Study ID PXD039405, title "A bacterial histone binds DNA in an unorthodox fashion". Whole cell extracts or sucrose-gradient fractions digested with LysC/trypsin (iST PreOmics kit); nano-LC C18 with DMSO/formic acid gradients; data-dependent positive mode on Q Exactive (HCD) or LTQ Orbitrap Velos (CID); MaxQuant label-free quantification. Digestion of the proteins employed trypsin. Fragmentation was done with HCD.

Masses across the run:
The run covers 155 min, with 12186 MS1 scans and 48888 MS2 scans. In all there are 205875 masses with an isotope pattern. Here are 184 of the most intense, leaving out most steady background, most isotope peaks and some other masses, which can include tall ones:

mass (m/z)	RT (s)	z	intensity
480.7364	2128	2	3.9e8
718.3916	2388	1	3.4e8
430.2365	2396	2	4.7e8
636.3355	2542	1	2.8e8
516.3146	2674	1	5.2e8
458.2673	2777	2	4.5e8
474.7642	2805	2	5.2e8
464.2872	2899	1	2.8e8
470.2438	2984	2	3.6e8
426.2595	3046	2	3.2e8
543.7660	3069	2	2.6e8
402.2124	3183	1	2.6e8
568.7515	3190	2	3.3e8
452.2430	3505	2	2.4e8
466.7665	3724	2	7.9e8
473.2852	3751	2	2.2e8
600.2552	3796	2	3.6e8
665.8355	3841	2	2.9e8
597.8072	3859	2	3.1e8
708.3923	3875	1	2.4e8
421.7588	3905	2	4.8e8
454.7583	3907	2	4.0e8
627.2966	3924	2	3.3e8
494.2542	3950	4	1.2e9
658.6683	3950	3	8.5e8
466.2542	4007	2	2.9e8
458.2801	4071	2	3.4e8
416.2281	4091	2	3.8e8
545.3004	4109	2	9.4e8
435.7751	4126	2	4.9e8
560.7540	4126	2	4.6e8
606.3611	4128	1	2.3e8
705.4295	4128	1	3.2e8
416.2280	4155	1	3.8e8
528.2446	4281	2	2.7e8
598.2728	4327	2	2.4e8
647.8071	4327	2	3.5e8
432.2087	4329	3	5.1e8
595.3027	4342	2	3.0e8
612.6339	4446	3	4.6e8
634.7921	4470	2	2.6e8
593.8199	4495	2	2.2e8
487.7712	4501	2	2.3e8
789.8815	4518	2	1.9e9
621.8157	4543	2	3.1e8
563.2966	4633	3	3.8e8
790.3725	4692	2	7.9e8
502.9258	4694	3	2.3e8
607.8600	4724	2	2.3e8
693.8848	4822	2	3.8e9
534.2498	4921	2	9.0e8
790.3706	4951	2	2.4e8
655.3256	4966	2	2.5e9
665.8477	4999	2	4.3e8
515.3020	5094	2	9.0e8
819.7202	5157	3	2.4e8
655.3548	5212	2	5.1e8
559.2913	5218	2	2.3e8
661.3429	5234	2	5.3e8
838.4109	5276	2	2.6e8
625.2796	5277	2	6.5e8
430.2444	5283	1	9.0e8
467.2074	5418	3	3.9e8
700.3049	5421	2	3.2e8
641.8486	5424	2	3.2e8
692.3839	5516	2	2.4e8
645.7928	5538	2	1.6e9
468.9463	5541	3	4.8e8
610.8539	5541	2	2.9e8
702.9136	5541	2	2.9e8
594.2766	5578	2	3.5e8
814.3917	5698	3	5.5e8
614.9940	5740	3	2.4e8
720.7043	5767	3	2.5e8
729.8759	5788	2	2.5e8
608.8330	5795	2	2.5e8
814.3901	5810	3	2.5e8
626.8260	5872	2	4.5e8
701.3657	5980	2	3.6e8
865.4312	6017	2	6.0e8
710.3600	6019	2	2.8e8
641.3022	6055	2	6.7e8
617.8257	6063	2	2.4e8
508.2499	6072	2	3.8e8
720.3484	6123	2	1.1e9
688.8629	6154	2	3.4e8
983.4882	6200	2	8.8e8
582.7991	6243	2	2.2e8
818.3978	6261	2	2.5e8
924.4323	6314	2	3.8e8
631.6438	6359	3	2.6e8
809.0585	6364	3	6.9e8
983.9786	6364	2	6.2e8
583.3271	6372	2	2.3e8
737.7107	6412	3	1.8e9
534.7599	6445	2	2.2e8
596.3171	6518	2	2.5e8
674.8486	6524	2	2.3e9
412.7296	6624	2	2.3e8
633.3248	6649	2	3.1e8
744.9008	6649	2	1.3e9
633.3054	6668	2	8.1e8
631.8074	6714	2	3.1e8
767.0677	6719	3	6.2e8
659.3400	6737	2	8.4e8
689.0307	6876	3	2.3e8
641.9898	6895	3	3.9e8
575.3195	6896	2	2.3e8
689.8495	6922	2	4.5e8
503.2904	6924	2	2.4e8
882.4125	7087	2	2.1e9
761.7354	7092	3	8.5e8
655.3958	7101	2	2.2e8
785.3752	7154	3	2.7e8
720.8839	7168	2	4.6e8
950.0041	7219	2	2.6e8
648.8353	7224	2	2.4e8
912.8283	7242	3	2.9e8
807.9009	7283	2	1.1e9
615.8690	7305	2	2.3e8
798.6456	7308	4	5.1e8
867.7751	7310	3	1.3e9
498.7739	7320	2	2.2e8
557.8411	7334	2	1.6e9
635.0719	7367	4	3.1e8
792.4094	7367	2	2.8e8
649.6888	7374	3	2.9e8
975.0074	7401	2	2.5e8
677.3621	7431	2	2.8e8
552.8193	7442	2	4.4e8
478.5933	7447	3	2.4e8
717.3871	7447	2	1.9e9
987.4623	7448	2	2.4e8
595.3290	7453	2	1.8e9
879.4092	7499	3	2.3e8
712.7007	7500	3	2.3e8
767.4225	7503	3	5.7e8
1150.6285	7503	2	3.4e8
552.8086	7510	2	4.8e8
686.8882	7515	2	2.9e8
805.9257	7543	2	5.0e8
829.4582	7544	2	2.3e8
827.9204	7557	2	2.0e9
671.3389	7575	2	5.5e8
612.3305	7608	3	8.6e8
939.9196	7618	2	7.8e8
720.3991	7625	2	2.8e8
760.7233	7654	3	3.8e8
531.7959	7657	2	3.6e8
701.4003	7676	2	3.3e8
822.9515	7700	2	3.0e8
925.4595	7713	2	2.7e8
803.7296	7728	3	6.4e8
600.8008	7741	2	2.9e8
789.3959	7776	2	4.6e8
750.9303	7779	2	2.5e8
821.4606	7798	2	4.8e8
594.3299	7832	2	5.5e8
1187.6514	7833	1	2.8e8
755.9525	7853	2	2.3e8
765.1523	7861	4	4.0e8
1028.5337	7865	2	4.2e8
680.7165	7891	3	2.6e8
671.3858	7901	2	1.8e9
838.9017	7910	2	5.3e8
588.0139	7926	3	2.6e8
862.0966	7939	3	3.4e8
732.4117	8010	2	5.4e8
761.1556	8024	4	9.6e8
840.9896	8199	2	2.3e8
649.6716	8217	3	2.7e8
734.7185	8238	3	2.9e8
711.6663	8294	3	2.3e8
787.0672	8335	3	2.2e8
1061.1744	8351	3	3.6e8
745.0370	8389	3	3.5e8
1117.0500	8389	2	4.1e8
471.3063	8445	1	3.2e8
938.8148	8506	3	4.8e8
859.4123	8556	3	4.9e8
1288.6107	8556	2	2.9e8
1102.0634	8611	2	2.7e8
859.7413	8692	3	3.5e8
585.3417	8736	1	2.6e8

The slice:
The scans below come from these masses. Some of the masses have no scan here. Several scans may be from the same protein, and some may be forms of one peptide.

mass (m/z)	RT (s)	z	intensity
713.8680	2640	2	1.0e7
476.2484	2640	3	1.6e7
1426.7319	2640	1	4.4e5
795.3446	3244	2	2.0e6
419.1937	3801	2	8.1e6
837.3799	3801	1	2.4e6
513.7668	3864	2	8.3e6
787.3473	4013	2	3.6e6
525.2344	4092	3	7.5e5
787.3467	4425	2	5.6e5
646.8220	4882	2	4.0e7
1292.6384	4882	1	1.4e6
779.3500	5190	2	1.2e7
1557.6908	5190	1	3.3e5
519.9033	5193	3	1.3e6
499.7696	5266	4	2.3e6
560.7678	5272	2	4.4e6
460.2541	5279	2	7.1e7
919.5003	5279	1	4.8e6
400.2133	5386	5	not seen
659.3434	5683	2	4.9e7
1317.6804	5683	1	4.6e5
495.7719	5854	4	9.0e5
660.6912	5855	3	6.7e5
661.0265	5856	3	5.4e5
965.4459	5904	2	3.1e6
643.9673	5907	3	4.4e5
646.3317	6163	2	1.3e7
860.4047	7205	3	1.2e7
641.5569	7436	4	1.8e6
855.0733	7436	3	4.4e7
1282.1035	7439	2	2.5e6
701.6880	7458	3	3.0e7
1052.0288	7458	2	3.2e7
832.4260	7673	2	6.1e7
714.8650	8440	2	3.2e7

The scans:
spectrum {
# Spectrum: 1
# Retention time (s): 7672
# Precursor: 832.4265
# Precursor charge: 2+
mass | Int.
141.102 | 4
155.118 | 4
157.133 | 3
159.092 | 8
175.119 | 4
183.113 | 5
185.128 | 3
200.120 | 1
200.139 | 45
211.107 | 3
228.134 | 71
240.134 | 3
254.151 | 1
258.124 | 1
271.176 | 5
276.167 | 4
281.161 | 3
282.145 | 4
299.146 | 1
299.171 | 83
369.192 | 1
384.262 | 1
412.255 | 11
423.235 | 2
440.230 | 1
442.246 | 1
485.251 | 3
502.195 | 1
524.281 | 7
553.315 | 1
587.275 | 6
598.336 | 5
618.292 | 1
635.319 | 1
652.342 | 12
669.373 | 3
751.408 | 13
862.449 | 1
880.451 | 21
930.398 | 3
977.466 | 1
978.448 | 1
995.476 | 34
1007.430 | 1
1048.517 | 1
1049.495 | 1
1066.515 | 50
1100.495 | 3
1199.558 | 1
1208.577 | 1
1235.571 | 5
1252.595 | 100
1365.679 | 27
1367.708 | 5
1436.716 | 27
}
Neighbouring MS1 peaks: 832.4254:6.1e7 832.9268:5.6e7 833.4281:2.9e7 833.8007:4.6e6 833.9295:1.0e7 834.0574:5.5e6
Peak identities:
m/z 157.133: int IA-CO
m/z 159.092: immonium W
m/z 175.119: y1
m/z 185.128: int IA
m/z 200.139: a2
m/z 211.107: b2-NH3
m/z 228.134: b2
m/z 258.124: int WA
m/z 271.176: a3
m/z 276.167: y2
m/z 281.161: b3-H2O
m/z 282.145: b3-NH3
m/z 299.171: b3
m/z 384.262: a4
m/z 412.255: b4
m/z 423.235: y3
m/z 442.246: int AIWA
m/z 502.195: int WADE
m/z 524.281: y4
m/z 598.336: b5
m/z 618.292: y10-NH3++
m/z 635.319: y5-NH3
m/z 652.342: y5
m/z 669.373: b6
m/z 751.408: y6
m/z 862.449: y7-H2O
m/z 880.451: y7
m/z 977.466: y8-H2O
m/z 978.448: y8-NH3
m/z 995.476: y8
m/z 1049.495: y9-NH3
m/z 1066.515: y9
m/z 1235.571: y10-NH3
m/z 1252.595: y10
m/z 1365.679: y11
m/z 1436.716: y12
Candidates: {"NIAIWADEVQTFTR": "near certain"}
Source protein: Acetylornithine/succinyldiaminopimelate aminotransferase (argD, Q6MRF9)

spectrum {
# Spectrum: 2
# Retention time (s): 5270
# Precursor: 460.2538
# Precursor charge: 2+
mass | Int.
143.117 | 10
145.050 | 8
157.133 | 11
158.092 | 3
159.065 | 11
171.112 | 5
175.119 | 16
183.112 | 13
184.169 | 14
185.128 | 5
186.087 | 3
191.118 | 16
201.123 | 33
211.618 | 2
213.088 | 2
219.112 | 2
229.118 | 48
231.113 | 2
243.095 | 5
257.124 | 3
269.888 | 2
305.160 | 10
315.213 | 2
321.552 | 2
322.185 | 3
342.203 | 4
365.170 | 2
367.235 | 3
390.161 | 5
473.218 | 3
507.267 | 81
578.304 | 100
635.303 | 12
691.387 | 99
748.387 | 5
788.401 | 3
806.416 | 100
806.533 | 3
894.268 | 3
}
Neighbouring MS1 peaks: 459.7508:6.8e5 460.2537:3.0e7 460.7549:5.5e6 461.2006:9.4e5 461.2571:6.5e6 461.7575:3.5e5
Peak identities:
m/z 157.133: int LA-CO
m/z 158.092: y1-NH3
m/z 175.119: y1
m/z 185.128: int LA
m/z 186.087: int GQ
m/z 201.123: a2
m/z 229.118: b2
m/z 257.124: int AGQ
m/z 305.160: y2-NH3
m/z 322.185: y2
m/z 342.203: b3
m/z 507.267: y4
m/z 578.304: y5
m/z 691.387: y6
m/z 788.401: y7-H2O
m/z 806.416: y7
Candidates: {"IDLAGQFR": "near certain"}
Source protein: Acetylornithine/succinyldiaminopimelate aminotransferase (argD, Q6MRF9)

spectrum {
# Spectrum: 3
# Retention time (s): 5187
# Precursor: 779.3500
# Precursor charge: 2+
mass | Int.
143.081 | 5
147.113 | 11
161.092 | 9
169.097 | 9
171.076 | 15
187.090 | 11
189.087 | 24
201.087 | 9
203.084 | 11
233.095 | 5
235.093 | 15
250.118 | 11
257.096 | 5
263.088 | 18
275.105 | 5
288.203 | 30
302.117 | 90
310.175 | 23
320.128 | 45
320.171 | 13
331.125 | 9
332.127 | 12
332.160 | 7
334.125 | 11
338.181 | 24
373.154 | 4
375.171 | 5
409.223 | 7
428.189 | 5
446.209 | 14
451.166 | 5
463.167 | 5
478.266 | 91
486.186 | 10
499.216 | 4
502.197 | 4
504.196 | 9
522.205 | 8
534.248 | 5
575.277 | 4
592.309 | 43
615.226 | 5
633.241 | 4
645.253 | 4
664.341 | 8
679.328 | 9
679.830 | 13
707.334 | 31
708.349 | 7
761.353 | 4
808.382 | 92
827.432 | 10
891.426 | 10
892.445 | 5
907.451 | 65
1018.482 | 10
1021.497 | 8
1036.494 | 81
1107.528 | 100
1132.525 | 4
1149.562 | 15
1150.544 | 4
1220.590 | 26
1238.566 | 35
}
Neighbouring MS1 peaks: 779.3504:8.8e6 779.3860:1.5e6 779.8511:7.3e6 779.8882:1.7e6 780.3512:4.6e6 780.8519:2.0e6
Peak identities:
m/z 147.113: y1
m/z 161.092: a2
m/z 169.097: int PA
m/z 171.076: b2-H2O
m/z 189.087: b2
m/z 201.087: int AE
m/z 203.084: int MA
m/z 233.095: int TM
m/z 235.093: int MM-CO
m/z 263.088: int MM
m/z 302.117: b3-H2O
m/z 310.175: y2
m/z 320.128: b3
m/z 331.125: int TDN
m/z 332.127: int MAE
m/z 332.160: int PAY
m/z 334.125: int MMA
m/z 451.166: b4
m/z 463.167: int MMAE
m/z 478.266: y4
m/z 504.196: b5-H2O
m/z 522.205: b5
m/z 575.277: y5-NH3
m/z 592.309: y5
m/z 633.241: b6-H2O
m/z 707.334: y6
m/z 808.382: y7
m/z 907.451: y8
m/z 1018.482: y9-H2O
m/z 1036.494: y9
m/z 1107.528: y10
m/z 1238.566: y11
Candidates: {"STMMAEVTDNPAYK": "near certain"}
Source protein: Acetylornithine/succinyldiaminopimelate aminotransferase (argD, Q6MRF9)

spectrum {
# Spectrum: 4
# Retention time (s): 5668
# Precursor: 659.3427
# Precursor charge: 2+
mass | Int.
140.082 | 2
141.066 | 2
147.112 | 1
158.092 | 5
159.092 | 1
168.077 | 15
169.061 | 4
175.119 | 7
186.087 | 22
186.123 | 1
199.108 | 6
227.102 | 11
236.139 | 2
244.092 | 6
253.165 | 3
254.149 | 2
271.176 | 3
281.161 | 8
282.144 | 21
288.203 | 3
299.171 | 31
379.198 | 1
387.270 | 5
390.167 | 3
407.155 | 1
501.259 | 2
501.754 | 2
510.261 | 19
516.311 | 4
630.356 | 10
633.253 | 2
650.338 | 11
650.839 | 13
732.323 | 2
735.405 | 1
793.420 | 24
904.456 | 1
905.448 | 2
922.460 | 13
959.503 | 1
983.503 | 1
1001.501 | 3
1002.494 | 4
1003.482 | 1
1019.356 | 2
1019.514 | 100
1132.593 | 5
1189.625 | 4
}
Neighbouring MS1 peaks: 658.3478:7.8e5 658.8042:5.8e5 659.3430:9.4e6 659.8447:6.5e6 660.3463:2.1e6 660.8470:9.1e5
Peak identities:
m/z 158.092: a2
m/z 168.077: b2-H2O
m/z 169.061: b2-NH3
m/z 175.119: y1
m/z 186.087: b2
m/z 199.108: int PE-CO
m/z 227.102: int PE
m/z 244.092: int NE
m/z 271.176: a3
m/z 281.161: b3-H2O
m/z 282.144: b3-NH3
m/z 288.203: y2
m/z 299.171: b3
m/z 379.198: b4-NH3
m/z 387.270: y3
m/z 390.167: int PEY
m/z 407.155: int EYN
m/z 501.259: y8-H2O++
m/z 510.261: y8++
m/z 516.311: y4
m/z 630.356: y5
m/z 633.253: int PEYNE
m/z 650.338: precursor-H2O++
m/z 650.839: precursor-H2O++ iso1
m/z 732.323: int PEYNEV
m/z 793.420: y6
m/z 904.456: y7-H2O
m/z 922.460: y7
m/z 1001.501: y8-H2O
m/z 1002.494: y8-NH3
m/z 1019.514: y8
m/z 1132.593: y9
m/z 1189.625: y10
Candidates: {"QGLPEYNEVLR": "near certain"}
Source protein: Acetylornithine/succinyldiaminopimelate aminotransferase (argD, Q6MRF9)

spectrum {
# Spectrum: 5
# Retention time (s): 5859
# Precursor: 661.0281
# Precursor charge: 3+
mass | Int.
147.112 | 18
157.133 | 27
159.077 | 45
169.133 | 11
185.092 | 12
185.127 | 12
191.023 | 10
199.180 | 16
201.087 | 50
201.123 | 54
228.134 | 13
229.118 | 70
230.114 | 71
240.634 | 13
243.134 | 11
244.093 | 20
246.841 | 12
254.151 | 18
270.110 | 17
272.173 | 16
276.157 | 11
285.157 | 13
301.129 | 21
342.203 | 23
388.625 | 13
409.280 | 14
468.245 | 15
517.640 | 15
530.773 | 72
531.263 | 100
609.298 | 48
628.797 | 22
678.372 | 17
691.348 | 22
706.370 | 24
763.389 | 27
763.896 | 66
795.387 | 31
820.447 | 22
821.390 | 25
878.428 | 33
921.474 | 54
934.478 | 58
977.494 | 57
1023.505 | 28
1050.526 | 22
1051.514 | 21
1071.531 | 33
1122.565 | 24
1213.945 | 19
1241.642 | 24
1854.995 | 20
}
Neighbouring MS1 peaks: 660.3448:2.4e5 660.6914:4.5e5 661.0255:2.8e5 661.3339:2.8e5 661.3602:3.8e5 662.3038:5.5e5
Peak identities:
m/z 201.123: a2
m/z 228.134: int GIG
m/z 229.118: b2
m/z 272.173: y2
m/z 285.157: int ING
m/z 342.203: b3
m/z 706.370: y13++
m/z 763.389: y14++
m/z 763.896: y14++ iso1
m/z 821.390: y7
m/z 934.478: y8
m/z 1071.531: y9
m/z 1241.642: y11
Candidates: {"LDLINGIGIHLMGHSHPR with an M+1 precursor": "very likely", "LDLIN(+0.98)GIGIHLMGHSHPR": "long shot"}
The 1 Da shift has two readings: isotope or deamidation.
Source protein: Acetylornithine/succinyldiaminopimelate aminotransferase (argD, Q6MRF9)

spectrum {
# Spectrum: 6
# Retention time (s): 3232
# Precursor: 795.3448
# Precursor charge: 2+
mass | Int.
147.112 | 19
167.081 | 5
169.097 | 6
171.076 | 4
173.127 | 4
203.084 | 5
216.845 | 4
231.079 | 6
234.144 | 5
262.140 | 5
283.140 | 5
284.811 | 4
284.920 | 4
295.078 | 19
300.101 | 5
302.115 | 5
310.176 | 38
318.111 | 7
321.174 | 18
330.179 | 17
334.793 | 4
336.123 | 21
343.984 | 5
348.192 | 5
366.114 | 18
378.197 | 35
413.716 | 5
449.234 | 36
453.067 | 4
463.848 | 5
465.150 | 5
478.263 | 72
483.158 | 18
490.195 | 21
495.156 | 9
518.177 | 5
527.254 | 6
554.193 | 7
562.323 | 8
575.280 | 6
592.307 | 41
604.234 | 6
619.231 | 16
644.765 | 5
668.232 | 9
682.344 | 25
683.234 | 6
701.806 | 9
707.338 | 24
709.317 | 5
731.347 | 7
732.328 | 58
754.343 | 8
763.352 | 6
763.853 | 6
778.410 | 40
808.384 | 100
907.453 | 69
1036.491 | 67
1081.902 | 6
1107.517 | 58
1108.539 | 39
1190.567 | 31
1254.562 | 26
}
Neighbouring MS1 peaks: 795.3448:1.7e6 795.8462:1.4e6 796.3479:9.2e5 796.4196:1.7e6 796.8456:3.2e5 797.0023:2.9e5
Relative to scan 3, this peptide measures about 31.99 Da heavier. Recurring here: scan 3's y2, y4, y5, y6, y7, y8, y9 and y10. Shifted by that mass: scan 3's b4 to 483.158, b5 to 554.193.
Peak identities:
m/z 147.112: y1
m/z 169.097: int PA
m/z 171.076: b2-H2O
m/z 283.140: int NPA
m/z 295.078: int M(+15.99)M(+15.99)
m/z 310.176: y2
m/z 318.111: b3-H2O
m/z 336.123: b3
m/z 366.114: int M(+15.99)M(+15.99)A
m/z 465.150: b4-H2O
m/z 478.263: y4
m/z 483.158: b4
m/z 490.195: b5-CH4SO
m/z 495.156: int M(+15.99)M(+15.99)AE
m/z 554.193: b5
m/z 575.280: y5-NH3
m/z 592.307: y5
m/z 683.234: b6
m/z 707.338: y6
m/z 808.384: y7
m/z 907.453: y8
m/z 1036.491: y9
m/z 1107.517: y10
m/z 1190.567: y11-CH4SO
m/z 1254.562: y11
Candidates: {"STM(+15.99)M(+15.99)AEVTDNPAYK": "near certain"}
Source protein: Acetylornithine/succinyldiaminopimelate aminotransferase (argD, Q6MRF9)

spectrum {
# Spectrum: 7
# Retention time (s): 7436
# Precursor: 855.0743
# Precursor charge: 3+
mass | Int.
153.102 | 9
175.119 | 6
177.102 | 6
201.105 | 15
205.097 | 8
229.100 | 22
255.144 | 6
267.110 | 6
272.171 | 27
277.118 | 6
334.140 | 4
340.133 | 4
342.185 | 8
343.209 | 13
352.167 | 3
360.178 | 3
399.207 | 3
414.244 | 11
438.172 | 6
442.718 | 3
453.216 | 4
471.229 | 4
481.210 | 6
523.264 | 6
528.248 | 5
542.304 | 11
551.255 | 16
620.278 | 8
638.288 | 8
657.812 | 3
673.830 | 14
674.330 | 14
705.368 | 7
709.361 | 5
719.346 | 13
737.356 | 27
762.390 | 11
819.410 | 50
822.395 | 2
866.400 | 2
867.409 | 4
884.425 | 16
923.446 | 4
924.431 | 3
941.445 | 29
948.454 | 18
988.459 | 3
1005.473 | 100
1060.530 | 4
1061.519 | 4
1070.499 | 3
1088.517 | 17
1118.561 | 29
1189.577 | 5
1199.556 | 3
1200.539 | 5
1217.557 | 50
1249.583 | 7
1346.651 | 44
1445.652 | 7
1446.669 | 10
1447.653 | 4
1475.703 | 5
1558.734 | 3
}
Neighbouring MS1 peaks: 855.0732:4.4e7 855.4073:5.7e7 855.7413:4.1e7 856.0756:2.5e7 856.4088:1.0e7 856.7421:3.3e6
Peak identities:
m/z 175.119: y1
m/z 177.102: int FG-CO
m/z 201.105: int PM-CO
m/z 205.097: int FG
m/z 229.100: int PM
m/z 255.144: y2-NH3
m/z 267.110: b2
m/z 272.171: y2
m/z 277.118: int FE
m/z 334.140: int GFE
m/z 342.185: int PML
m/z 343.209: y3
m/z 352.167: int FGF
m/z 360.178: b7-H2O++
m/z 399.207: int PMLG
m/z 414.244: y4
m/z 438.172: b4
m/z 442.718: b8++
m/z 471.229: b9++
m/z 481.210: int FGFE
m/z 523.264: a5
m/z 528.248: int PMLGE
m/z 542.304: y5
m/z 551.255: b5
m/z 620.278: b6-H2O
m/z 638.288: b6
m/z 657.812: b12++
m/z 673.830: y13++
m/z 674.330: y13++ iso1
m/z 705.368: y6
m/z 709.361: a7
m/z 719.346: b7-H2O
m/z 737.356: b7
m/z 762.390: y7
m/z 819.410: y8
m/z 884.425: b8
m/z 941.445: b9
m/z 948.454: y9
m/z 1005.473: y10
m/z 1070.499: b10-H2O
m/z 1088.517: b10
m/z 1118.561: y11
m/z 1199.556: b11-H2O
m/z 1200.539: b11-NH3
m/z 1217.557: b11
m/z 1346.651: y13
m/z 1445.652: b13
m/z 1475.703: y14
m/z 1558.734: b14
Candidates: {"HEGNISVFGFEPMLGEGGYQAAPR": "near certain"}
Source protein: Acetylornithine/succinyldiaminopimelate aminotransferase (argD, Q6MRF9)

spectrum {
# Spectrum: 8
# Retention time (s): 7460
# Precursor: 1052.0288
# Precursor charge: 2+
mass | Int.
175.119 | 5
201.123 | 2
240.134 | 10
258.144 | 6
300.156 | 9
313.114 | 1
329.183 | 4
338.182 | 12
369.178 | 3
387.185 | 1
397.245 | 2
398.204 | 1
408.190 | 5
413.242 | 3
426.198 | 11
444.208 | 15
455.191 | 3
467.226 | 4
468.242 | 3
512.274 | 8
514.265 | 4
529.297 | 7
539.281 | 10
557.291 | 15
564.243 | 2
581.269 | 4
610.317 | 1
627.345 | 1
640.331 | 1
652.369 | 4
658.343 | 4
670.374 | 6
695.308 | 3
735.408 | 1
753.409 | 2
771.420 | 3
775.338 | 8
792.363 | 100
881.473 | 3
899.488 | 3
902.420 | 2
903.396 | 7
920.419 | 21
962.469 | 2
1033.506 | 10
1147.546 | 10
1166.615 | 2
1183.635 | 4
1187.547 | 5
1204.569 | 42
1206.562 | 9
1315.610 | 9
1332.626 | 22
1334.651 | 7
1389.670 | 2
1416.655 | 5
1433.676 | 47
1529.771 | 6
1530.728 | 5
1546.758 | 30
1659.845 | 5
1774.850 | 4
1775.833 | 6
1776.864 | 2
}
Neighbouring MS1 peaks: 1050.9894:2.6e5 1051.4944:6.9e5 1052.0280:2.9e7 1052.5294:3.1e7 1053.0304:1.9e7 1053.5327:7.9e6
Peak identities:
m/z 175.119: y1
m/z 201.123: int SL
m/z 240.134: b3-H2O
m/z 258.144: b3
m/z 300.156: int LAD
m/z 329.183: b4
m/z 338.182: y2
m/z 387.185: int SLAD
m/z 413.242: int LADI
m/z 426.198: b5-H2O
m/z 444.208: b5
m/z 455.191: int PNNE
m/z 467.226: y3
m/z 529.297: a6
m/z 539.281: b6-H2O
m/z 557.291: b6
m/z 564.243: y4-NH3
m/z 581.269: y4
m/z 652.369: b7-H2O
m/z 670.374: b7
m/z 695.308: y5
m/z 753.409: b8-H2O
m/z 771.420: b8
m/z 775.338: y6-NH3
m/z 792.363: y6
m/z 881.473: b9-H2O
m/z 899.488: b9
m/z 903.396: y7-NH3
m/z 920.419: y7
m/z 1033.506: y8
m/z 1147.546: y9
m/z 1183.635: b12
m/z 1187.547: y10-NH3
m/z 1204.569: y10
m/z 1315.610: y11-NH3
m/z 1332.626: y11
m/z 1416.655: y12-NH3
m/z 1433.676: y12
m/z 1546.758: y13
m/z 1659.845: y14
Candidates: {"GSLADILTQGNLQPNNEYR": "near certain"}
Source protein: Acetylornithine/succinyldiaminopimelate aminotransferase (argD, Q6MRF9)

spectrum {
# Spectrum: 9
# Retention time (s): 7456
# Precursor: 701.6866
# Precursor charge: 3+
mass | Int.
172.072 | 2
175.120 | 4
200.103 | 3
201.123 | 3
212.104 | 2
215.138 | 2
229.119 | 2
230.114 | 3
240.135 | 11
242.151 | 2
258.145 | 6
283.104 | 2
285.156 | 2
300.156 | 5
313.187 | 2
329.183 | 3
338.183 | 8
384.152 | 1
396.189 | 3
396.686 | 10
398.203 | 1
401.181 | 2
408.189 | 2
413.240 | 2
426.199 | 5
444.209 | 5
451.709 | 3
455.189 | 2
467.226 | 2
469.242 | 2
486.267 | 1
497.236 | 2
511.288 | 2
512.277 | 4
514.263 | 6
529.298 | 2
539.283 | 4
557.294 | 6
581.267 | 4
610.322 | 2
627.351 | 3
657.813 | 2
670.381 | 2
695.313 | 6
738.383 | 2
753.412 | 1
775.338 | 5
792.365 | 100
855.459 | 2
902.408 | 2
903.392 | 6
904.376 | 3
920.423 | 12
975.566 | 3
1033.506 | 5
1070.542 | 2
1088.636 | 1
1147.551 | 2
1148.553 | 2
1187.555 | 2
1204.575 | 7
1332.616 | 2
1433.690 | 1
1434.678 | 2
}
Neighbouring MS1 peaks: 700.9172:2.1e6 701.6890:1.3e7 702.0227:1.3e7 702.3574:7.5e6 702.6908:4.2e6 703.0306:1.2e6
The same neutral mass as scan 8, at another charge and at about the same time. Shared peaks include that scan's y4, y5, y6, y7, y8, y9, y10 and y12.
Peak identities:
m/z 172.072: int GN
m/z 175.120: y1
m/z 201.123: int SL
m/z 212.104: int PN
m/z 215.138: int LT
m/z 229.119: int DI
m/z 230.114: int TQ
m/z 240.135: b3-H2O
m/z 242.151: int LQ
m/z 258.145: b3
m/z 285.156: int GNL
m/z 300.156: int LAD
m/z 329.183: b4
m/z 338.183: y2
m/z 396.686: y6++
m/z 401.181: int TQGN
m/z 413.240: int LADI
m/z 426.199: b5-H2O
m/z 444.209: b5
m/z 451.709: y7-H2O++
m/z 455.189: int PNNE
m/z 467.226: y3
m/z 529.298: a6
m/z 539.283: b6-H2O
m/z 557.294: b6
m/z 581.267: y4
m/z 657.813: y11-H2O++
m/z 670.381: b7
m/z 695.313: y5
m/z 753.412: b8-H2O
m/z 775.338: y6-NH3
m/z 792.365: y6
m/z 902.408: y7-H2O
m/z 903.392: y7-NH3
m/z 920.423: y7
m/z 1033.506: y8
m/z 1070.542: b11
m/z 1147.551: y9
m/z 1148.553: y9 iso1
m/z 1187.555: y10-NH3
m/z 1204.575: y10
m/z 1433.690: y12
Candidates: {"GSLADILTQGNLQPNNEYR": "near certain"}
Source protein: Acetylornithine/succinyldiaminopimelate aminotransferase (argD, Q6MRF9)

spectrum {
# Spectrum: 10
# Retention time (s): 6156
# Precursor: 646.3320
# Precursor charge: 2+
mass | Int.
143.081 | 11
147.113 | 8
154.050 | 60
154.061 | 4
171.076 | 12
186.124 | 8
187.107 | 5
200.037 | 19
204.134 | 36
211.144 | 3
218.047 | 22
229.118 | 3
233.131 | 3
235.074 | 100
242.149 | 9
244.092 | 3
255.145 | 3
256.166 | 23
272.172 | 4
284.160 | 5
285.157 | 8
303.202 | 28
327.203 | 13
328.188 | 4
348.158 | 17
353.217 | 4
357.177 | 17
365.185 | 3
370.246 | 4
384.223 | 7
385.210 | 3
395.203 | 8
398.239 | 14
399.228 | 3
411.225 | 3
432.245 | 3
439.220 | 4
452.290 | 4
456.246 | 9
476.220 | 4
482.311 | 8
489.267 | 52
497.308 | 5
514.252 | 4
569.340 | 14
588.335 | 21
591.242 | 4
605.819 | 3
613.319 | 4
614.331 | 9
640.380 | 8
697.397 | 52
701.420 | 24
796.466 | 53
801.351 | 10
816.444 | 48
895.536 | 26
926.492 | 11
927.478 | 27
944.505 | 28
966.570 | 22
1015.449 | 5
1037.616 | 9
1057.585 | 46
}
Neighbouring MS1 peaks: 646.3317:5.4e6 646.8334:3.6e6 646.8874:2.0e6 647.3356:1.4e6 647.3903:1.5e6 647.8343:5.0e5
Peak identities:
m/z 147.113: y1
m/z 171.076: b2-CH4SO
m/z 186.124: y2-H2O
m/z 187.107: y2-NH3
m/z 204.134: y2
m/z 229.118: int DL
m/z 235.074: b2
m/z 242.149: int IQ
m/z 244.092: int QD
m/z 284.160: b3-CH4SO
m/z 303.202: y3
m/z 328.188: int DLV
m/z 348.158: b3
m/z 357.177: int IQD
m/z 385.210: int DLVG
m/z 432.245: y4
m/z 456.246: int QDLV
m/z 476.220: b4
m/z 489.267: y5
m/z 588.335: y6
m/z 591.242: b5
m/z 614.331: precursor-CH4SO++
m/z 701.420: y7
m/z 816.444: y8
m/z 926.492: y9-H2O
m/z 927.478: y9-NH3
m/z 944.505: y9
m/z 1057.585: y10
Candidates: {"SM(+15.99)IQDLVGEVGK": "near certain"}
Source protein: Acetylornithine/succinyldiaminopimelate aminotransferase (argD, Q6MRF9)

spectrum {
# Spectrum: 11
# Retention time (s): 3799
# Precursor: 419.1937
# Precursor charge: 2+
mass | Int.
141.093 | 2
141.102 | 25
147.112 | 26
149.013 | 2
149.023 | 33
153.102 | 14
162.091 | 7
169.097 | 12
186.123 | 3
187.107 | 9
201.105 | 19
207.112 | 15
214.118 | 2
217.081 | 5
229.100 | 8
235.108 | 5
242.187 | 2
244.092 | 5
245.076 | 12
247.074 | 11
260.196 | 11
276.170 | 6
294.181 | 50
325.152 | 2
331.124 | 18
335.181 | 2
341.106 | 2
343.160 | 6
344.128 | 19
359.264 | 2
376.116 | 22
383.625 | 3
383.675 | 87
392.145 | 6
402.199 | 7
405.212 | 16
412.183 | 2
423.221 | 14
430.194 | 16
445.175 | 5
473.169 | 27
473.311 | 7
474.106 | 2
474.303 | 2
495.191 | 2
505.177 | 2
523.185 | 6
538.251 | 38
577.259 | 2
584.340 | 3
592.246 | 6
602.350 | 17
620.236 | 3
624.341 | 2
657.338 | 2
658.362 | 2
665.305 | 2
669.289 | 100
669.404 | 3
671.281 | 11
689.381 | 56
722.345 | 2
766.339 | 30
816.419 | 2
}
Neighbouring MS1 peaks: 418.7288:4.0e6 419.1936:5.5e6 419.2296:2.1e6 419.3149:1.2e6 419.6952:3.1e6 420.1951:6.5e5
Peak identities:
m/z 141.102: a2
m/z 147.112: y1
m/z 169.097: b2
m/z 201.105: int PM-CO
m/z 217.081: int DE-CO
m/z 229.100: int PM
m/z 245.076: int DE
m/z 247.074: int MD
m/z 276.170: y2-H2O
m/z 294.181: y2
m/z 344.128: int PMD
m/z 376.116: int MDE
m/z 383.675: y6++
m/z 392.145: int DEF
m/z 405.212: y3-H2O
m/z 423.221: y3
m/z 473.169: int PMDE
m/z 523.185: int MDEF
m/z 538.251: y4
m/z 620.236: int PMDEF
m/z 669.289: y5
m/z 766.339: y6
Candidates: {"APMDEFK": "near certain"}
Source protein: Acetylornithine/succinyldiaminopimelate aminotransferase (argD, Q6MRF9)
Likely co-fragmented peptide: FSENVLK [z=2] - b2 235.108, y2 260.196, y3 359.264, b5 577.259, y5 602.350, y6 689.381

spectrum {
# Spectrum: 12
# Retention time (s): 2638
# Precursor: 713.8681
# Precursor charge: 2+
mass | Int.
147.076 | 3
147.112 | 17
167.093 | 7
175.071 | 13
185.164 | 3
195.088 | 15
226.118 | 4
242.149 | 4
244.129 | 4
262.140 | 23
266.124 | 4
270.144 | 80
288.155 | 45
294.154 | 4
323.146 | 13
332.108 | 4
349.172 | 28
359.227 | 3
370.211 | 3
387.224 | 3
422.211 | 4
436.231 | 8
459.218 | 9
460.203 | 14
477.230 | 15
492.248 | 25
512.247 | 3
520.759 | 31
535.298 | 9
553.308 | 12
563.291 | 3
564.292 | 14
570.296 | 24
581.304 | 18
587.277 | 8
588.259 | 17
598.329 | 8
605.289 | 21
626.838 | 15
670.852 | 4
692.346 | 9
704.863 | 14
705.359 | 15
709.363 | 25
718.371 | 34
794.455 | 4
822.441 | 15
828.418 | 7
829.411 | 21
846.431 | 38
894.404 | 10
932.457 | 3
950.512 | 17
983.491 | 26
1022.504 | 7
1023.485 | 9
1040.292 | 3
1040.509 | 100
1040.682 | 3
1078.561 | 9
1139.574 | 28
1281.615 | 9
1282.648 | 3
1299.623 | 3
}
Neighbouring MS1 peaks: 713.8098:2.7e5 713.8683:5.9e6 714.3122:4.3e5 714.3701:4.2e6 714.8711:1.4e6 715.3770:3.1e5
Peak identities:
m/z 147.076: a2
m/z 147.112: y1
m/z 167.093: int GH-CO
m/z 175.071: b2
m/z 195.088: int GH
m/z 242.149: int QI
m/z 244.129: y2-H2O
m/z 262.140: y2
m/z 266.124: int HQ
m/z 270.144: b3-H2O
m/z 288.155: b3
m/z 294.154: int VGH
m/z 323.146: int GHQ
m/z 349.172: y3
m/z 359.227: a4
m/z 370.211: int QIQ
m/z 387.224: b4
m/z 422.211: int VGHQ
m/z 436.231: int GHQI
m/z 459.218: y4-H2O
m/z 460.203: y4-NH3
m/z 477.230: y4
m/z 492.248: y8++
m/z 512.247: y9-NH3++
m/z 520.759: y9++
m/z 553.308: a6
m/z 563.291: b6-H2O
m/z 570.296: y10++
m/z 581.304: b6
m/z 587.277: y5-H2O
m/z 588.259: y5-NH3
m/z 605.289: y5
m/z 626.838: y11++
m/z 704.863: precursor-H2O++
m/z 705.359: precursor-NH3++
m/z 709.363: b7
m/z 718.371: y6
m/z 794.455: a8
m/z 822.441: b8
m/z 828.418: y7-H2O
m/z 829.411: y7-NH3
m/z 846.431: y7
m/z 950.512: b9
m/z 983.491: y8
m/z 1022.504: y9-H2O
m/z 1023.485: y9-NH3
m/z 1040.509: y9
m/z 1078.561: b10
m/z 1139.574: y10
Candidates: {"SSLVGHQIQQSDK": "near certain"}
Source protein: Acetylornithine/succinyldiaminopimelate aminotransferase (argD, Q6MRF9)

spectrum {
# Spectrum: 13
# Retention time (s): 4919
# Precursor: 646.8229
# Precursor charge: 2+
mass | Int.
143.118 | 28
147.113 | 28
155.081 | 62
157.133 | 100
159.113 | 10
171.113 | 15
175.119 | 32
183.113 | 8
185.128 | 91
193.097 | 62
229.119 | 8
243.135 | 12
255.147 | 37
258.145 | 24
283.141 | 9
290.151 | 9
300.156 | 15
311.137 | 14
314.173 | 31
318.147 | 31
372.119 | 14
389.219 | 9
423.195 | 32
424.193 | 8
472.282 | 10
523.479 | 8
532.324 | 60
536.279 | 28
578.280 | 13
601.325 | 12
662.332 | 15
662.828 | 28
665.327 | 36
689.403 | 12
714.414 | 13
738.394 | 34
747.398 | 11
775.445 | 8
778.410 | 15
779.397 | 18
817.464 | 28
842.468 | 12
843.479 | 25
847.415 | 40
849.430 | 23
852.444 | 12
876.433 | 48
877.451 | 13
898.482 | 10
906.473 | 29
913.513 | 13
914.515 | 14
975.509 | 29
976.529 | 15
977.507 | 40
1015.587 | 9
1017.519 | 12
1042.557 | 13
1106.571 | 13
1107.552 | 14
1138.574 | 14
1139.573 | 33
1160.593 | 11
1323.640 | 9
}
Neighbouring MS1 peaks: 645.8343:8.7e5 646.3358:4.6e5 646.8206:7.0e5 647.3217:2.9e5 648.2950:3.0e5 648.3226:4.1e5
Peak identities:
m/z 147.113: y1
m/z 155.081: b2
m/z 290.151: a3
m/z 318.147: b3
m/z 747.398: y7
m/z 876.433: y8
m/z 975.509: y9
m/z 1138.574: y10
Candidates: {"GPYVELEDGSVK": "very likely"}
Source protein: Acetylornithine/succinyldiaminopimelate aminotransferase (argD, Q6MRF9)

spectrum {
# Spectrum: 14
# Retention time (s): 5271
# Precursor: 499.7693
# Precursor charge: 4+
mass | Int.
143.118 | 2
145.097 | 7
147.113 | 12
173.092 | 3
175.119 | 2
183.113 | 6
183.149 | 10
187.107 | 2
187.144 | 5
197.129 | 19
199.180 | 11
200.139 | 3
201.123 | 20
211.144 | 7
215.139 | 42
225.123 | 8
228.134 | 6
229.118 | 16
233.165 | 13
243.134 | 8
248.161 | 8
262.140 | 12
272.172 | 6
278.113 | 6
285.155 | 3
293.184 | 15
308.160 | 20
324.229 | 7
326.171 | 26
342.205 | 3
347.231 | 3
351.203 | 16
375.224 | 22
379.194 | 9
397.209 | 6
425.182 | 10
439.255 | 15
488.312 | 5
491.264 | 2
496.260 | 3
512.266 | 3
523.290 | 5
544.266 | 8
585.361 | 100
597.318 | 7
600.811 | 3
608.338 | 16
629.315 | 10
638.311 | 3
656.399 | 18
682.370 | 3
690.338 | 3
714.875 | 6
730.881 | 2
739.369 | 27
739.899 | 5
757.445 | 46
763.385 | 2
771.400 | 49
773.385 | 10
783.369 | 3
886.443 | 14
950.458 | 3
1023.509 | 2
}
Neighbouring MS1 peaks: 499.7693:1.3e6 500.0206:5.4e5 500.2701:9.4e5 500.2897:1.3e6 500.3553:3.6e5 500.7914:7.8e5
Peak identities:
m/z 175.119: y1
m/z 201.123: a2
m/z 228.134: int GIG
m/z 229.118: b2
m/z 272.172: y2
m/z 285.155: int ING
m/z 308.160: y5-H2O++
m/z 342.205: b3
m/z 496.260: y4
m/z 512.266: y9-CH4SO++
m/z 544.266: y9++
m/z 597.318: y11-CH4SO++
m/z 600.811: y10++
m/z 608.338: b6-H2O
m/z 629.315: y11++
m/z 682.370: b13++
m/z 690.338: y6
m/z 771.400: y14++
m/z 773.385: y7-CH4SO
m/z 950.458: y8
Candidates: {"LDLINGIGIHLM(+15.99)GHSHPR": "near certain"}
Source protein: Acetylornithine/succinyldiaminopimelate aminotransferase (argD, Q6MRF9)
Likely co-fragmented peptide: ELTAPILDK [z=2] - y1 147.113, b2 243.134, y2 262.140, y3 375.224, y5 585.361, y6 656.399, y7 757.445

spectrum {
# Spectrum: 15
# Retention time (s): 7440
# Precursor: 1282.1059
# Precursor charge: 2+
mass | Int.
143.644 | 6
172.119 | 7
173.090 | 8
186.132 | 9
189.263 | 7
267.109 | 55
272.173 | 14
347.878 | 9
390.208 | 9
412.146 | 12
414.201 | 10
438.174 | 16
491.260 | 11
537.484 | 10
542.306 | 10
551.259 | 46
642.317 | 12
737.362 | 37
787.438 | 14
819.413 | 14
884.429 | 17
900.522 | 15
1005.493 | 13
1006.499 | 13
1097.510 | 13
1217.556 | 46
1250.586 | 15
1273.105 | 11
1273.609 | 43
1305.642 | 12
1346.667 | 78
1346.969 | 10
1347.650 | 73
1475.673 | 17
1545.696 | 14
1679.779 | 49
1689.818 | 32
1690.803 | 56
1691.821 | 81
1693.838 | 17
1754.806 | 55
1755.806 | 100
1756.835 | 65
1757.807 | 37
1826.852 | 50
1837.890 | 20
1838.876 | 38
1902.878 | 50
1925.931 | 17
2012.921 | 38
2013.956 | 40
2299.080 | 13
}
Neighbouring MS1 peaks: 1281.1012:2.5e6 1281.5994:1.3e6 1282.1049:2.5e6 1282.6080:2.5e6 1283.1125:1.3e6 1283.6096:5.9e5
Same neutral mass as scan 7, at another charge and at about the same time. Recurring here: that scan's b7, b8, b11, y2, y5, y8, y10 and y13.
Peak identities:
m/z 267.109: b2
m/z 272.173: y2
m/z 414.201: int EGNI
m/z 438.174: b4
m/z 542.306: y5
m/z 551.259: b5
m/z 737.362: b7
m/z 819.413: y8
m/z 884.429: b8
m/z 1005.493: y10
m/z 1006.499: y10 iso1
m/z 1217.556: b11
m/z 1273.105: precursor-H2O++
m/z 1273.609: precursor-NH3++
m/z 1346.667: y13
m/z 1679.779: y16
m/z 1826.852: y17
m/z 1925.931: y18
Candidates: {"HEGNISVFGFEPMLGEGGYQAAPR": "near certain"}
Source protein: Acetylornithine/succinyldiaminopimelate aminotransferase (argD, Q6MRF9)

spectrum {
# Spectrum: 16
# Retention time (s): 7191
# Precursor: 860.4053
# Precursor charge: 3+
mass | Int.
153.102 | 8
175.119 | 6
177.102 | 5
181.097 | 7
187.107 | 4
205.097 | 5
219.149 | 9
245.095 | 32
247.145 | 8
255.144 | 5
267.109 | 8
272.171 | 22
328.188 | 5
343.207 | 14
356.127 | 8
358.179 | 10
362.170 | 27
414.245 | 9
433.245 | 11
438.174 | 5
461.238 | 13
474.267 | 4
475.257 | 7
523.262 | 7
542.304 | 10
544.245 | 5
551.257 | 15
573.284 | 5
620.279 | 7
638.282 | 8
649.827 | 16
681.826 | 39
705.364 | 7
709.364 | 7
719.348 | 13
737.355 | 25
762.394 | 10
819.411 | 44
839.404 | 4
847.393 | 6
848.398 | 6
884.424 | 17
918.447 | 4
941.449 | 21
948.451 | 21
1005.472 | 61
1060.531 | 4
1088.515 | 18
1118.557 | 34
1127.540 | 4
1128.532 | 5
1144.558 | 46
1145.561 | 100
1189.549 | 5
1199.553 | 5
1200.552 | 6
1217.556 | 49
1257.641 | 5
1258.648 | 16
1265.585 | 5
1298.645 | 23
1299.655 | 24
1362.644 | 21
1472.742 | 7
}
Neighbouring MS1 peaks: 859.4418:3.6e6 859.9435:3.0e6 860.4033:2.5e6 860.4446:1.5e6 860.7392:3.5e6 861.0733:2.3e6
Against scan 7, this peptide measures about 15.99 Da heavier. Recurring here: that scan's y4, y5, y6, y7, y8, y9, y10 and y11. Shifted by that mass, divided by the ion's charge: that scan's y13 to 1362.644, y13++ to 681.826.
Peak identities:
m/z 175.119: y1
m/z 177.102: int FG-CO
m/z 187.107: int SV
m/z 205.097: int FG
m/z 245.095: int PM(+15.99)
m/z 255.144: y2-NH3
m/z 267.109: b2
m/z 272.171: y2
m/z 343.207: y3
m/z 358.179: int PM(+15.99)L
m/z 414.245: y4
m/z 438.174: b4
m/z 523.262: a5
m/z 542.304: y5
m/z 544.245: int PM(+15.99)LGE
m/z 551.257: b5
m/z 620.279: b6-H2O
m/z 638.282: b6
m/z 649.827: y13-CH4SO++
m/z 681.826: y13++
m/z 705.364: y6
m/z 709.364: a7
m/z 719.348: b7-H2O
m/z 737.355: b7
m/z 762.394: y7
m/z 819.411: y8
m/z 848.398: y16++
m/z 884.424: b8
m/z 941.449: b9
m/z 948.451: y9
m/z 1005.472: y10
m/z 1088.515: b10
m/z 1118.557: y11
m/z 1128.532: y21++
m/z 1199.553: b11-H2O
m/z 1200.552: b11-H2O iso1
m/z 1217.556: b11
m/z 1265.585: y12
m/z 1298.645: y13-CH4SO
m/z 1299.655: y13-CH4SO iso1
m/z 1362.644: y13
Candidates: {"HEGNISVFGFEPM(+15.99)LGEGGYQAAPR": "near certain"}
Source protein: Acetylornithine/succinyldiaminopimelate aminotransferase (argD, Q6MRF9)
Likely co-fragmented peptide: FVDVLPSINSGDEVAR [z=2] - b2 247.145, b3 362.170, b4 461.238, y4 474.267, y8 847.393, y11 1144.558, y12 1257.641

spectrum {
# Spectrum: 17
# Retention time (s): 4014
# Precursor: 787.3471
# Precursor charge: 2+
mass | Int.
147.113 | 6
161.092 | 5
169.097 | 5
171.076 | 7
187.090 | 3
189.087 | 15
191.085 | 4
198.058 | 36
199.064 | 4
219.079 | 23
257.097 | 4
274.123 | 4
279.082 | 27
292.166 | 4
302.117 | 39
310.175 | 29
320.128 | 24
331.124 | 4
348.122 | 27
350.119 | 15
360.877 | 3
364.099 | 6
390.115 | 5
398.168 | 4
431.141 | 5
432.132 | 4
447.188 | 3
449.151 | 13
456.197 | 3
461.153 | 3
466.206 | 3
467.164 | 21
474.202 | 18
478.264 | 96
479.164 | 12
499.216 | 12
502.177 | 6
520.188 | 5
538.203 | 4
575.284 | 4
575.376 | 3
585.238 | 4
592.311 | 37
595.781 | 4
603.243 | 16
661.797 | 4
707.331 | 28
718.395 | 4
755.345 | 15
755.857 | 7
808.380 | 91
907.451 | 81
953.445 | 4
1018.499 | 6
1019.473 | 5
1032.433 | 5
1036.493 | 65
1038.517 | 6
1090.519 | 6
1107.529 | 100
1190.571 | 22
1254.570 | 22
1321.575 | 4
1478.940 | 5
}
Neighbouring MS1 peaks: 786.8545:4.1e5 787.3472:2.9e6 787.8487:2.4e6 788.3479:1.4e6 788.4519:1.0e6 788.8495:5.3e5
Relative to scan 6, the neutral mass is about 16.00 Da lighter. The peaks in common include scan 6's y4, y5, y6, y7, y8, y9, y10 and y11. Moved by the same mass: that scan's b3 to 320.128, b4 to 467.164, b5 to 538.203.
Peak identities:
m/z 147.113: y1
m/z 161.092: a2
m/z 169.097: int PA
m/z 171.076: b2-H2O
m/z 189.087: b2
m/z 191.085: int M(+15.99)A-CO
m/z 219.079: int M(+15.99)A
m/z 279.082: int MM(+15.99)
m/z 292.166: y2-H2O
m/z 302.117: b3-H2O
m/z 310.175: y2
m/z 320.128: b3
m/z 331.124: int TDN
m/z 348.122: int M(+15.99)AE
m/z 350.119: int MM(+15.99)A
m/z 398.168: int DNPA
m/z 447.188: int M(+15.99)AEV
m/z 449.151: b4-H2O
m/z 467.164: b4
m/z 474.202: b5-CH4SO
m/z 478.264: y4
m/z 479.164: int MM(+15.99)AE
m/z 520.188: b5-H2O
m/z 538.203: b5
m/z 575.284: y5-NH3
m/z 592.311: y5
m/z 603.243: b6-CH4SO
m/z 707.331: y6
m/z 755.345: precursor-CH4SO++
m/z 808.380: y7
m/z 907.451: y8
m/z 1019.473: y9-NH3
m/z 1032.433: b10-CH4SO
m/z 1036.493: y9
m/z 1090.519: y10-NH3
m/z 1107.529: y10
m/z 1190.571: y11-CH4SO
m/z 1254.570: y11
Candidates: {"STMM(+15.99)AEVTDNPAYK": "near certain"}
Source protein: Acetylornithine/succinyldiaminopimelate aminotransferase (argD, Q6MRF9)

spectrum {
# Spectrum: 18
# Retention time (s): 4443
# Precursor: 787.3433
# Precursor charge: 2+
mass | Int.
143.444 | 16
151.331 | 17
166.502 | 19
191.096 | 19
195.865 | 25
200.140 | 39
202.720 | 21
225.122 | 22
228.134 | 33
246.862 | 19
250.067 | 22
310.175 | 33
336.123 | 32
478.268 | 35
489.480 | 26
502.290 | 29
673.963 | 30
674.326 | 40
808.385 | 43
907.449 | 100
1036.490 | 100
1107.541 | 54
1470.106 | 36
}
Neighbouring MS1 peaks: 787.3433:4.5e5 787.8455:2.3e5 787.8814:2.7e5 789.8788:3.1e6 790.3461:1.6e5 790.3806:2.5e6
The same precursor as scan 17, but 7 min later. A modification may sit on another residue here, which would move the fragments between the two sites. Recurring here: scan 17's y2, y4, y7, y8, y9 and y10.
Peak identities:
m/z 310.175: y2
m/z 336.123: b3
m/z 478.268: y4
m/z 808.385: y7
m/z 907.449: y8
m/z 1036.490: y9
m/z 1107.541: y10
Candidates: {"STM(+15.99)MAEVTDNPAYK": "likely", "STMM(+15.99)AEVTDNPAYK": "long shot"}
Too few site-determining ions to place the modification firmly.
Source protein: Acetylornithine/succinyldiaminopimelate aminotransferase (argD, Q6MRF9)

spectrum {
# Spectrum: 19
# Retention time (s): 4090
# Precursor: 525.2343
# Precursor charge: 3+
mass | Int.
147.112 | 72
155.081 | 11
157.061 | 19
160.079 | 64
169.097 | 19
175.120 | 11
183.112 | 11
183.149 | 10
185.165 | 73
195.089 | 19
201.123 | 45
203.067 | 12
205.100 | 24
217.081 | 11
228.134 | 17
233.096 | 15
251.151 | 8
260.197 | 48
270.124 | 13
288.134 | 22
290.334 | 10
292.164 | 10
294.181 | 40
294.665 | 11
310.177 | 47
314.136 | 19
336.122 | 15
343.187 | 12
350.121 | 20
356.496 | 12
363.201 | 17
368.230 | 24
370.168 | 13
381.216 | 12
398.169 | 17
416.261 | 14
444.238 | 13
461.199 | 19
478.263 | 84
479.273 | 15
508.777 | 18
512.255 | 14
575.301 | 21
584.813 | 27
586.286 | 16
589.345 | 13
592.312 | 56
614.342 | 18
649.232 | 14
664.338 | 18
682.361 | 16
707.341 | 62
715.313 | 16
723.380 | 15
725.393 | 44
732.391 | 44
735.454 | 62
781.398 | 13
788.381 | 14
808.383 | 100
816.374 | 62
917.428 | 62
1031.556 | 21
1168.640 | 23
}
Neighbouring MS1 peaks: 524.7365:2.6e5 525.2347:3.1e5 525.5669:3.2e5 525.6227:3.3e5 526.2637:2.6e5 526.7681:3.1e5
Same neutral mass as scan 17, at another charge. A modification may sit on another residue here, which would move the fragments between the two sites. Recurring here: scan 17's y1, y2, y4, y5, y6 and y7.
Peak identities:
m/z 147.112: y1
m/z 292.164: y2-H2O
m/z 310.177: y2
m/z 336.122: b3
m/z 350.121: int M(+15.99)MA
m/z 363.201: y3-H2O
m/z 381.216: y3
m/z 398.169: int DNPA
m/z 478.263: y4
m/z 592.312: y5
m/z 649.232: b6-H2O
m/z 707.341: y6
m/z 808.383: y7
Candidates: {"STM(+15.99)MAEVTDNPAYK": "likely", "STMM(+15.99)AEVTDNPAYK": "long shot"}
Too few site-determining ions to place the modification firmly.
Source protein: Acetylornithine/succinyldiaminopimelate aminotransferase (argD, Q6MRF9)

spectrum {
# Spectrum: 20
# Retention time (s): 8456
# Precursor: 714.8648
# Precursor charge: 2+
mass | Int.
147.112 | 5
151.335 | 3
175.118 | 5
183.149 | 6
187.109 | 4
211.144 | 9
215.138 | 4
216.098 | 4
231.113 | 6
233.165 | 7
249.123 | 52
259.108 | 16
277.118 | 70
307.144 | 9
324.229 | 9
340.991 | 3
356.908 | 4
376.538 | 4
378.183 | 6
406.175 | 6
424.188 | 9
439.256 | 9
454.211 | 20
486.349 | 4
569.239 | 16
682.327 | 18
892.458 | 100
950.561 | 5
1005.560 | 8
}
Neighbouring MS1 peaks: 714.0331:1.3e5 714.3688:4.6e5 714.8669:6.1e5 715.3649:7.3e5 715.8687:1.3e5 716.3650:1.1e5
Peak identities:
m/z 147.112: y1
m/z 183.149: int IP-CO
m/z 211.144: int IP
m/z 249.123: a2
m/z 259.108: b2-H2O
m/z 277.118: b2
m/z 307.144: y2
m/z 324.229: int IPL
m/z 406.175: b3-H2O
m/z 424.188: b3
m/z 439.256: int PLLD
m/z 454.211: y3
m/z 569.239: y4
m/z 682.327: y5
m/z 892.458: y7
Candidates: {"EFFIPLLDFC(+57.02)K": "near certain"}
Source protein: Acetylornithine/succinyldiaminopimelate aminotransferase (argD, Q6MRF9)

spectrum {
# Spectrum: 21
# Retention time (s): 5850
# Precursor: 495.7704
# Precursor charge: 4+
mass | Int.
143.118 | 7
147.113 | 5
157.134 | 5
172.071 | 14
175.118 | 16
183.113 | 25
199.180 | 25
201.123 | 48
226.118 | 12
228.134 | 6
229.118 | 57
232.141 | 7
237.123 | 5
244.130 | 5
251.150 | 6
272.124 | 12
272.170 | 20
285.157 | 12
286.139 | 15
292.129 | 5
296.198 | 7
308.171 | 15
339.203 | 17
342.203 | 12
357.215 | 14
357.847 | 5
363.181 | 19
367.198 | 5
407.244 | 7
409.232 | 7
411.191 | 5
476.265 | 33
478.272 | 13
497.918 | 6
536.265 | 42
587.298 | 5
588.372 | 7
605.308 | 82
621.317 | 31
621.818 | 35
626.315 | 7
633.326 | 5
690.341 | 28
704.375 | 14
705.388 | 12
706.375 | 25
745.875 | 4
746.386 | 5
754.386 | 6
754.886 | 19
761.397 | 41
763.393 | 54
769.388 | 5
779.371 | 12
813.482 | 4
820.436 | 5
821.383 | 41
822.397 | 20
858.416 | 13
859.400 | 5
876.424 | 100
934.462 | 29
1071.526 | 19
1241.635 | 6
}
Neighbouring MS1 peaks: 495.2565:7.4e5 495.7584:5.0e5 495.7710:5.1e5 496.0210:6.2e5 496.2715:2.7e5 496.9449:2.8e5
Against scan 14, this peptide measures about 16.00 Da lighter. Recurring here: that scan's b2, b3, y1, y2 and y6. Moved by the same mass, divided by the ion's charge: that scan's y8 to 934.462, y9++ to 536.265, y11++ to 621.317, y14++ to 763.393.
Peak identities:
m/z 172.071: int NG
m/z 175.118: y1
m/z 201.123: a2
m/z 228.134: int IN
m/z 229.118: b2
m/z 251.150: int IH
m/z 272.170: y2
m/z 285.157: int ING
m/z 308.171: int GIH
m/z 342.203: b3
m/z 357.847: y9+++
m/z 409.232: y3
m/z 411.191: y7++
m/z 536.265: y9++
m/z 621.317: y11++
m/z 621.818: y11++ iso1
m/z 633.326: y5
m/z 690.341: y6
m/z 706.375: y13++
m/z 754.386: y14-H2O++
m/z 754.886: y14-NH3++
m/z 763.393: y14++
m/z 821.383: y7
m/z 934.462: y8
m/z 1071.526: y9
m/z 1241.635: y11
Candidates: {"LDLINGIGIHLMGHSHPR": "near certain"}
Source protein: Acetylornithine/succinyldiaminopimelate aminotransferase (argD, Q6MRF9)

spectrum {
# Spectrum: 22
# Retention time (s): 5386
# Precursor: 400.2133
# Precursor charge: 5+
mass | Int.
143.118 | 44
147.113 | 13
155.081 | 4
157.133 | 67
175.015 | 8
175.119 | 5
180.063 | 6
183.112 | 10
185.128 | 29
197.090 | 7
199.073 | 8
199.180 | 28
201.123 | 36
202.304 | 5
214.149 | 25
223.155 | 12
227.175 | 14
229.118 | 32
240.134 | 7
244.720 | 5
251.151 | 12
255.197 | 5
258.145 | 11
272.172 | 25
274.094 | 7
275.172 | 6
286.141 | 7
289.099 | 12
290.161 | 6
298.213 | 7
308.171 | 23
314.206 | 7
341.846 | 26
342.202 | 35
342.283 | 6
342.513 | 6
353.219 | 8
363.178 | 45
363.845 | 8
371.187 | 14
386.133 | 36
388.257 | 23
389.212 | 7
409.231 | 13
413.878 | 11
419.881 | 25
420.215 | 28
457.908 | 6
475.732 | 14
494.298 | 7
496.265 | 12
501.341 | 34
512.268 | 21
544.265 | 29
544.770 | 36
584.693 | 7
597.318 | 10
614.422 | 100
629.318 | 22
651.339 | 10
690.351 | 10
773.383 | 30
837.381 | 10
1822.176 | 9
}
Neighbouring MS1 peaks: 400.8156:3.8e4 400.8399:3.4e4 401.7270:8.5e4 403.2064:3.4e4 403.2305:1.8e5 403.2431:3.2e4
Against scan 14, this peptide measures about 0.98 Da heavier. Shared peaks include that scan's b2, b3, y1, y2, y4, y6, y9++ and y11++.
Peak identities:
m/z 175.119: y1
m/z 201.123: a2
m/z 229.118: b2
m/z 272.172: y2
m/z 286.141: int IN(+0.98)G
m/z 308.171: int GIH
m/z 314.206: a3
m/z 342.202: b3
m/z 363.178: y9+++
m/z 409.231: y3
m/z 419.881: y11+++
m/z 420.215: y11+++ iso1
m/z 475.732: y8++
m/z 496.265: y4
m/z 512.268: y9-CH4SO++
m/z 544.265: y9++
m/z 544.770: y9++ iso1
m/z 597.318: y11-CH4SO++
m/z 629.318: y11++
m/z 690.351: y6
m/z 773.383: y7-CH4SO
m/z 837.381: y7
Candidates: {"LDLIN(+0.98)GIGIHLM(+15.99)GHSHPR": "very likely"}
Source protein: Acetylornithine/succinyldiaminopimelate aminotransferase (argD, Q6MRF9)

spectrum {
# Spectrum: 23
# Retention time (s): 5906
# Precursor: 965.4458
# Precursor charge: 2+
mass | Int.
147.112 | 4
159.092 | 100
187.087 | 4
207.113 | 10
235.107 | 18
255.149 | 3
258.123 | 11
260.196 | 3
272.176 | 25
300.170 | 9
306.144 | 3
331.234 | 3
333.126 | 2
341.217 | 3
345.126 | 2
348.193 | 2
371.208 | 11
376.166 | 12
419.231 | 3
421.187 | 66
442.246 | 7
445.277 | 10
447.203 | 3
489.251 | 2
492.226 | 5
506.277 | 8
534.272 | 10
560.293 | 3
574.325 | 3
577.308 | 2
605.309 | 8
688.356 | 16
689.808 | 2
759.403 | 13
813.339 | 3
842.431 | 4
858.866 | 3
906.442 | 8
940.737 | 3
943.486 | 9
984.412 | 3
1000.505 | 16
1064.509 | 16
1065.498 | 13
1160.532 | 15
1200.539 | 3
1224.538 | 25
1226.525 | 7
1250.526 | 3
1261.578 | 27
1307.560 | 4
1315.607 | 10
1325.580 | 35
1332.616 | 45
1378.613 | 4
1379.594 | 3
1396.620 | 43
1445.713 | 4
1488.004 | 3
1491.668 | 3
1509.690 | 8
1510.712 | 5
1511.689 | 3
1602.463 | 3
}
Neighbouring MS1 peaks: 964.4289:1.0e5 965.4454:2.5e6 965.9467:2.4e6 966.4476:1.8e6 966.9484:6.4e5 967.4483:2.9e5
Peak identities:
m/z 147.112: y1
m/z 159.092: immonium W
m/z 207.113: a2
m/z 235.107: b2
m/z 258.123: int AW
m/z 260.196: y2
m/z 272.176: int WI-CO
m/z 300.170: int WI
m/z 331.234: y3
m/z 333.126: int ATC(+57.02)
m/z 371.208: int AWI
m/z 421.187: b3
m/z 442.246: int AWIA
m/z 445.277: y4
m/z 506.277: a4
m/z 534.272: b4
m/z 574.325: y5
m/z 605.309: b5
m/z 688.356: y6
m/z 689.808: y13-H2O++
m/z 759.403: y7
m/z 906.442: y8
m/z 943.486: y9-CH4SO
m/z 1000.505: y10-CH4SO
m/z 1064.509: y10
m/z 1160.532: y11-CH4SO
m/z 1224.538: y11
m/z 1261.578: y12-CH4SO
m/z 1307.560: y12-H2O
m/z 1325.580: y12
m/z 1332.616: y13-CH4SO
m/z 1378.613: y13-H2O
m/z 1379.594: y13-NH3
m/z 1396.620: y13
m/z 1445.713: y14-CH4SO
m/z 1509.690: y14
Candidates: {"YAWIATC(+57.02)GTM(+15.99)ANENALK": "near certain"}
Source protein: Acetylornithine/succinyldiaminopimelate aminotransferase (argD, Q6MRF9)

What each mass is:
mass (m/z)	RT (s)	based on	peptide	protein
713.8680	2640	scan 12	SSLVGHQIQQSDK	argD
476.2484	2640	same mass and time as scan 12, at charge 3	SSLVGHQIQQSDK	argD
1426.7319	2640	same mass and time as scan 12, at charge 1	SSLVGHQIQQSDK	argD
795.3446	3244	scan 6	STM(+15.99)M(+15.99)AEVTDNPAYK	argD
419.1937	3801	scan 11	APMDEFK	argD
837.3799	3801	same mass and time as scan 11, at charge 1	APMDEFK	argD
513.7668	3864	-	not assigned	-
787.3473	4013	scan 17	STMM(+15.99)AEVTDNPAYK	argD
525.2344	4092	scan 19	STM(+15.99)MAEVTDNPAYK (site uncertain)	argD
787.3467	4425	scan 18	STM(+15.99)MAEVTDNPAYK (site uncertain)	argD
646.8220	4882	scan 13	GPYVELEDGSVK	argD
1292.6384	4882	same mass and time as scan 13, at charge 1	GPYVELEDGSVK	argD
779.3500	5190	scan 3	STMMAEVTDNPAYK	argD
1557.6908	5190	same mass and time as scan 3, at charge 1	STMMAEVTDNPAYK	argD
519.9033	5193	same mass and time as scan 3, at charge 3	STMMAEVTDNPAYK	argD
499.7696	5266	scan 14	LDLINGIGIHLM(+15.99)GHSHPR	argD
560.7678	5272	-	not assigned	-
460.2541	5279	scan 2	IDLAGQFR	argD
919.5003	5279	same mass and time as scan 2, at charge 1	IDLAGQFR	argD
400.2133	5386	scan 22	LDLIN(+0.98)GIGIHLM(+15.99)GHSHPR	argD
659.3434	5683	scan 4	QGLPEYNEVLR	argD
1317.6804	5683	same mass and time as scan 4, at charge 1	QGLPEYNEVLR	argD
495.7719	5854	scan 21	LDLINGIGIHLMGHSHPR	argD
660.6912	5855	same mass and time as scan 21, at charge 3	LDLINGIGIHLMGHSHPR	argD
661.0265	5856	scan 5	LDLINGIGIHLMGHSHPR with an M+1 precursor	argD
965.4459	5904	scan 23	YAWIATC(+57.02)GTM(+15.99)ANENALK	argD
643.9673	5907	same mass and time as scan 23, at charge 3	YAWIATC(+57.02)GTM(+15.99)ANENALK	argD
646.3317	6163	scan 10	SM(+15.99)IQDLVGEVGK	argD
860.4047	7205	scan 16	HEGNISVFGFEPM(+15.99)LGEGGYQAAPR	argD
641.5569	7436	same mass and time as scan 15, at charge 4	HEGNISVFGFEPMLGEGGYQAAPR	argD
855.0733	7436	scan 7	HEGNISVFGFEPMLGEGGYQAAPR	argD
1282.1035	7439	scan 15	HEGNISVFGFEPMLGEGGYQAAPR	argD
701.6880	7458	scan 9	GSLADILTQGNLQPNNEYR	argD
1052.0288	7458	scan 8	GSLADILTQGNLQPNNEYR	argD
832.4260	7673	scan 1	NIAIWADEVQTFTR	argD
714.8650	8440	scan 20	EFFIPLLDFC(+57.02)K	argD

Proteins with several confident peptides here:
- Scans 1, 2, 3, 4, 5, 6, 7, 8, 9, 10, 11, 12, 13, 14, 15, 16, 17, 18, 19, 20, 21, 22 and 23: 13 peptides of Acetylornithine/succinyldiaminopimelate aminotransferase (argD, Q6MRF9). These scans cover residues 2-14, 17-28, 38-44, 51-58, 74-103, 111-129, 147-163, 186-210, 236-270 and 273-286 of its 458 residues.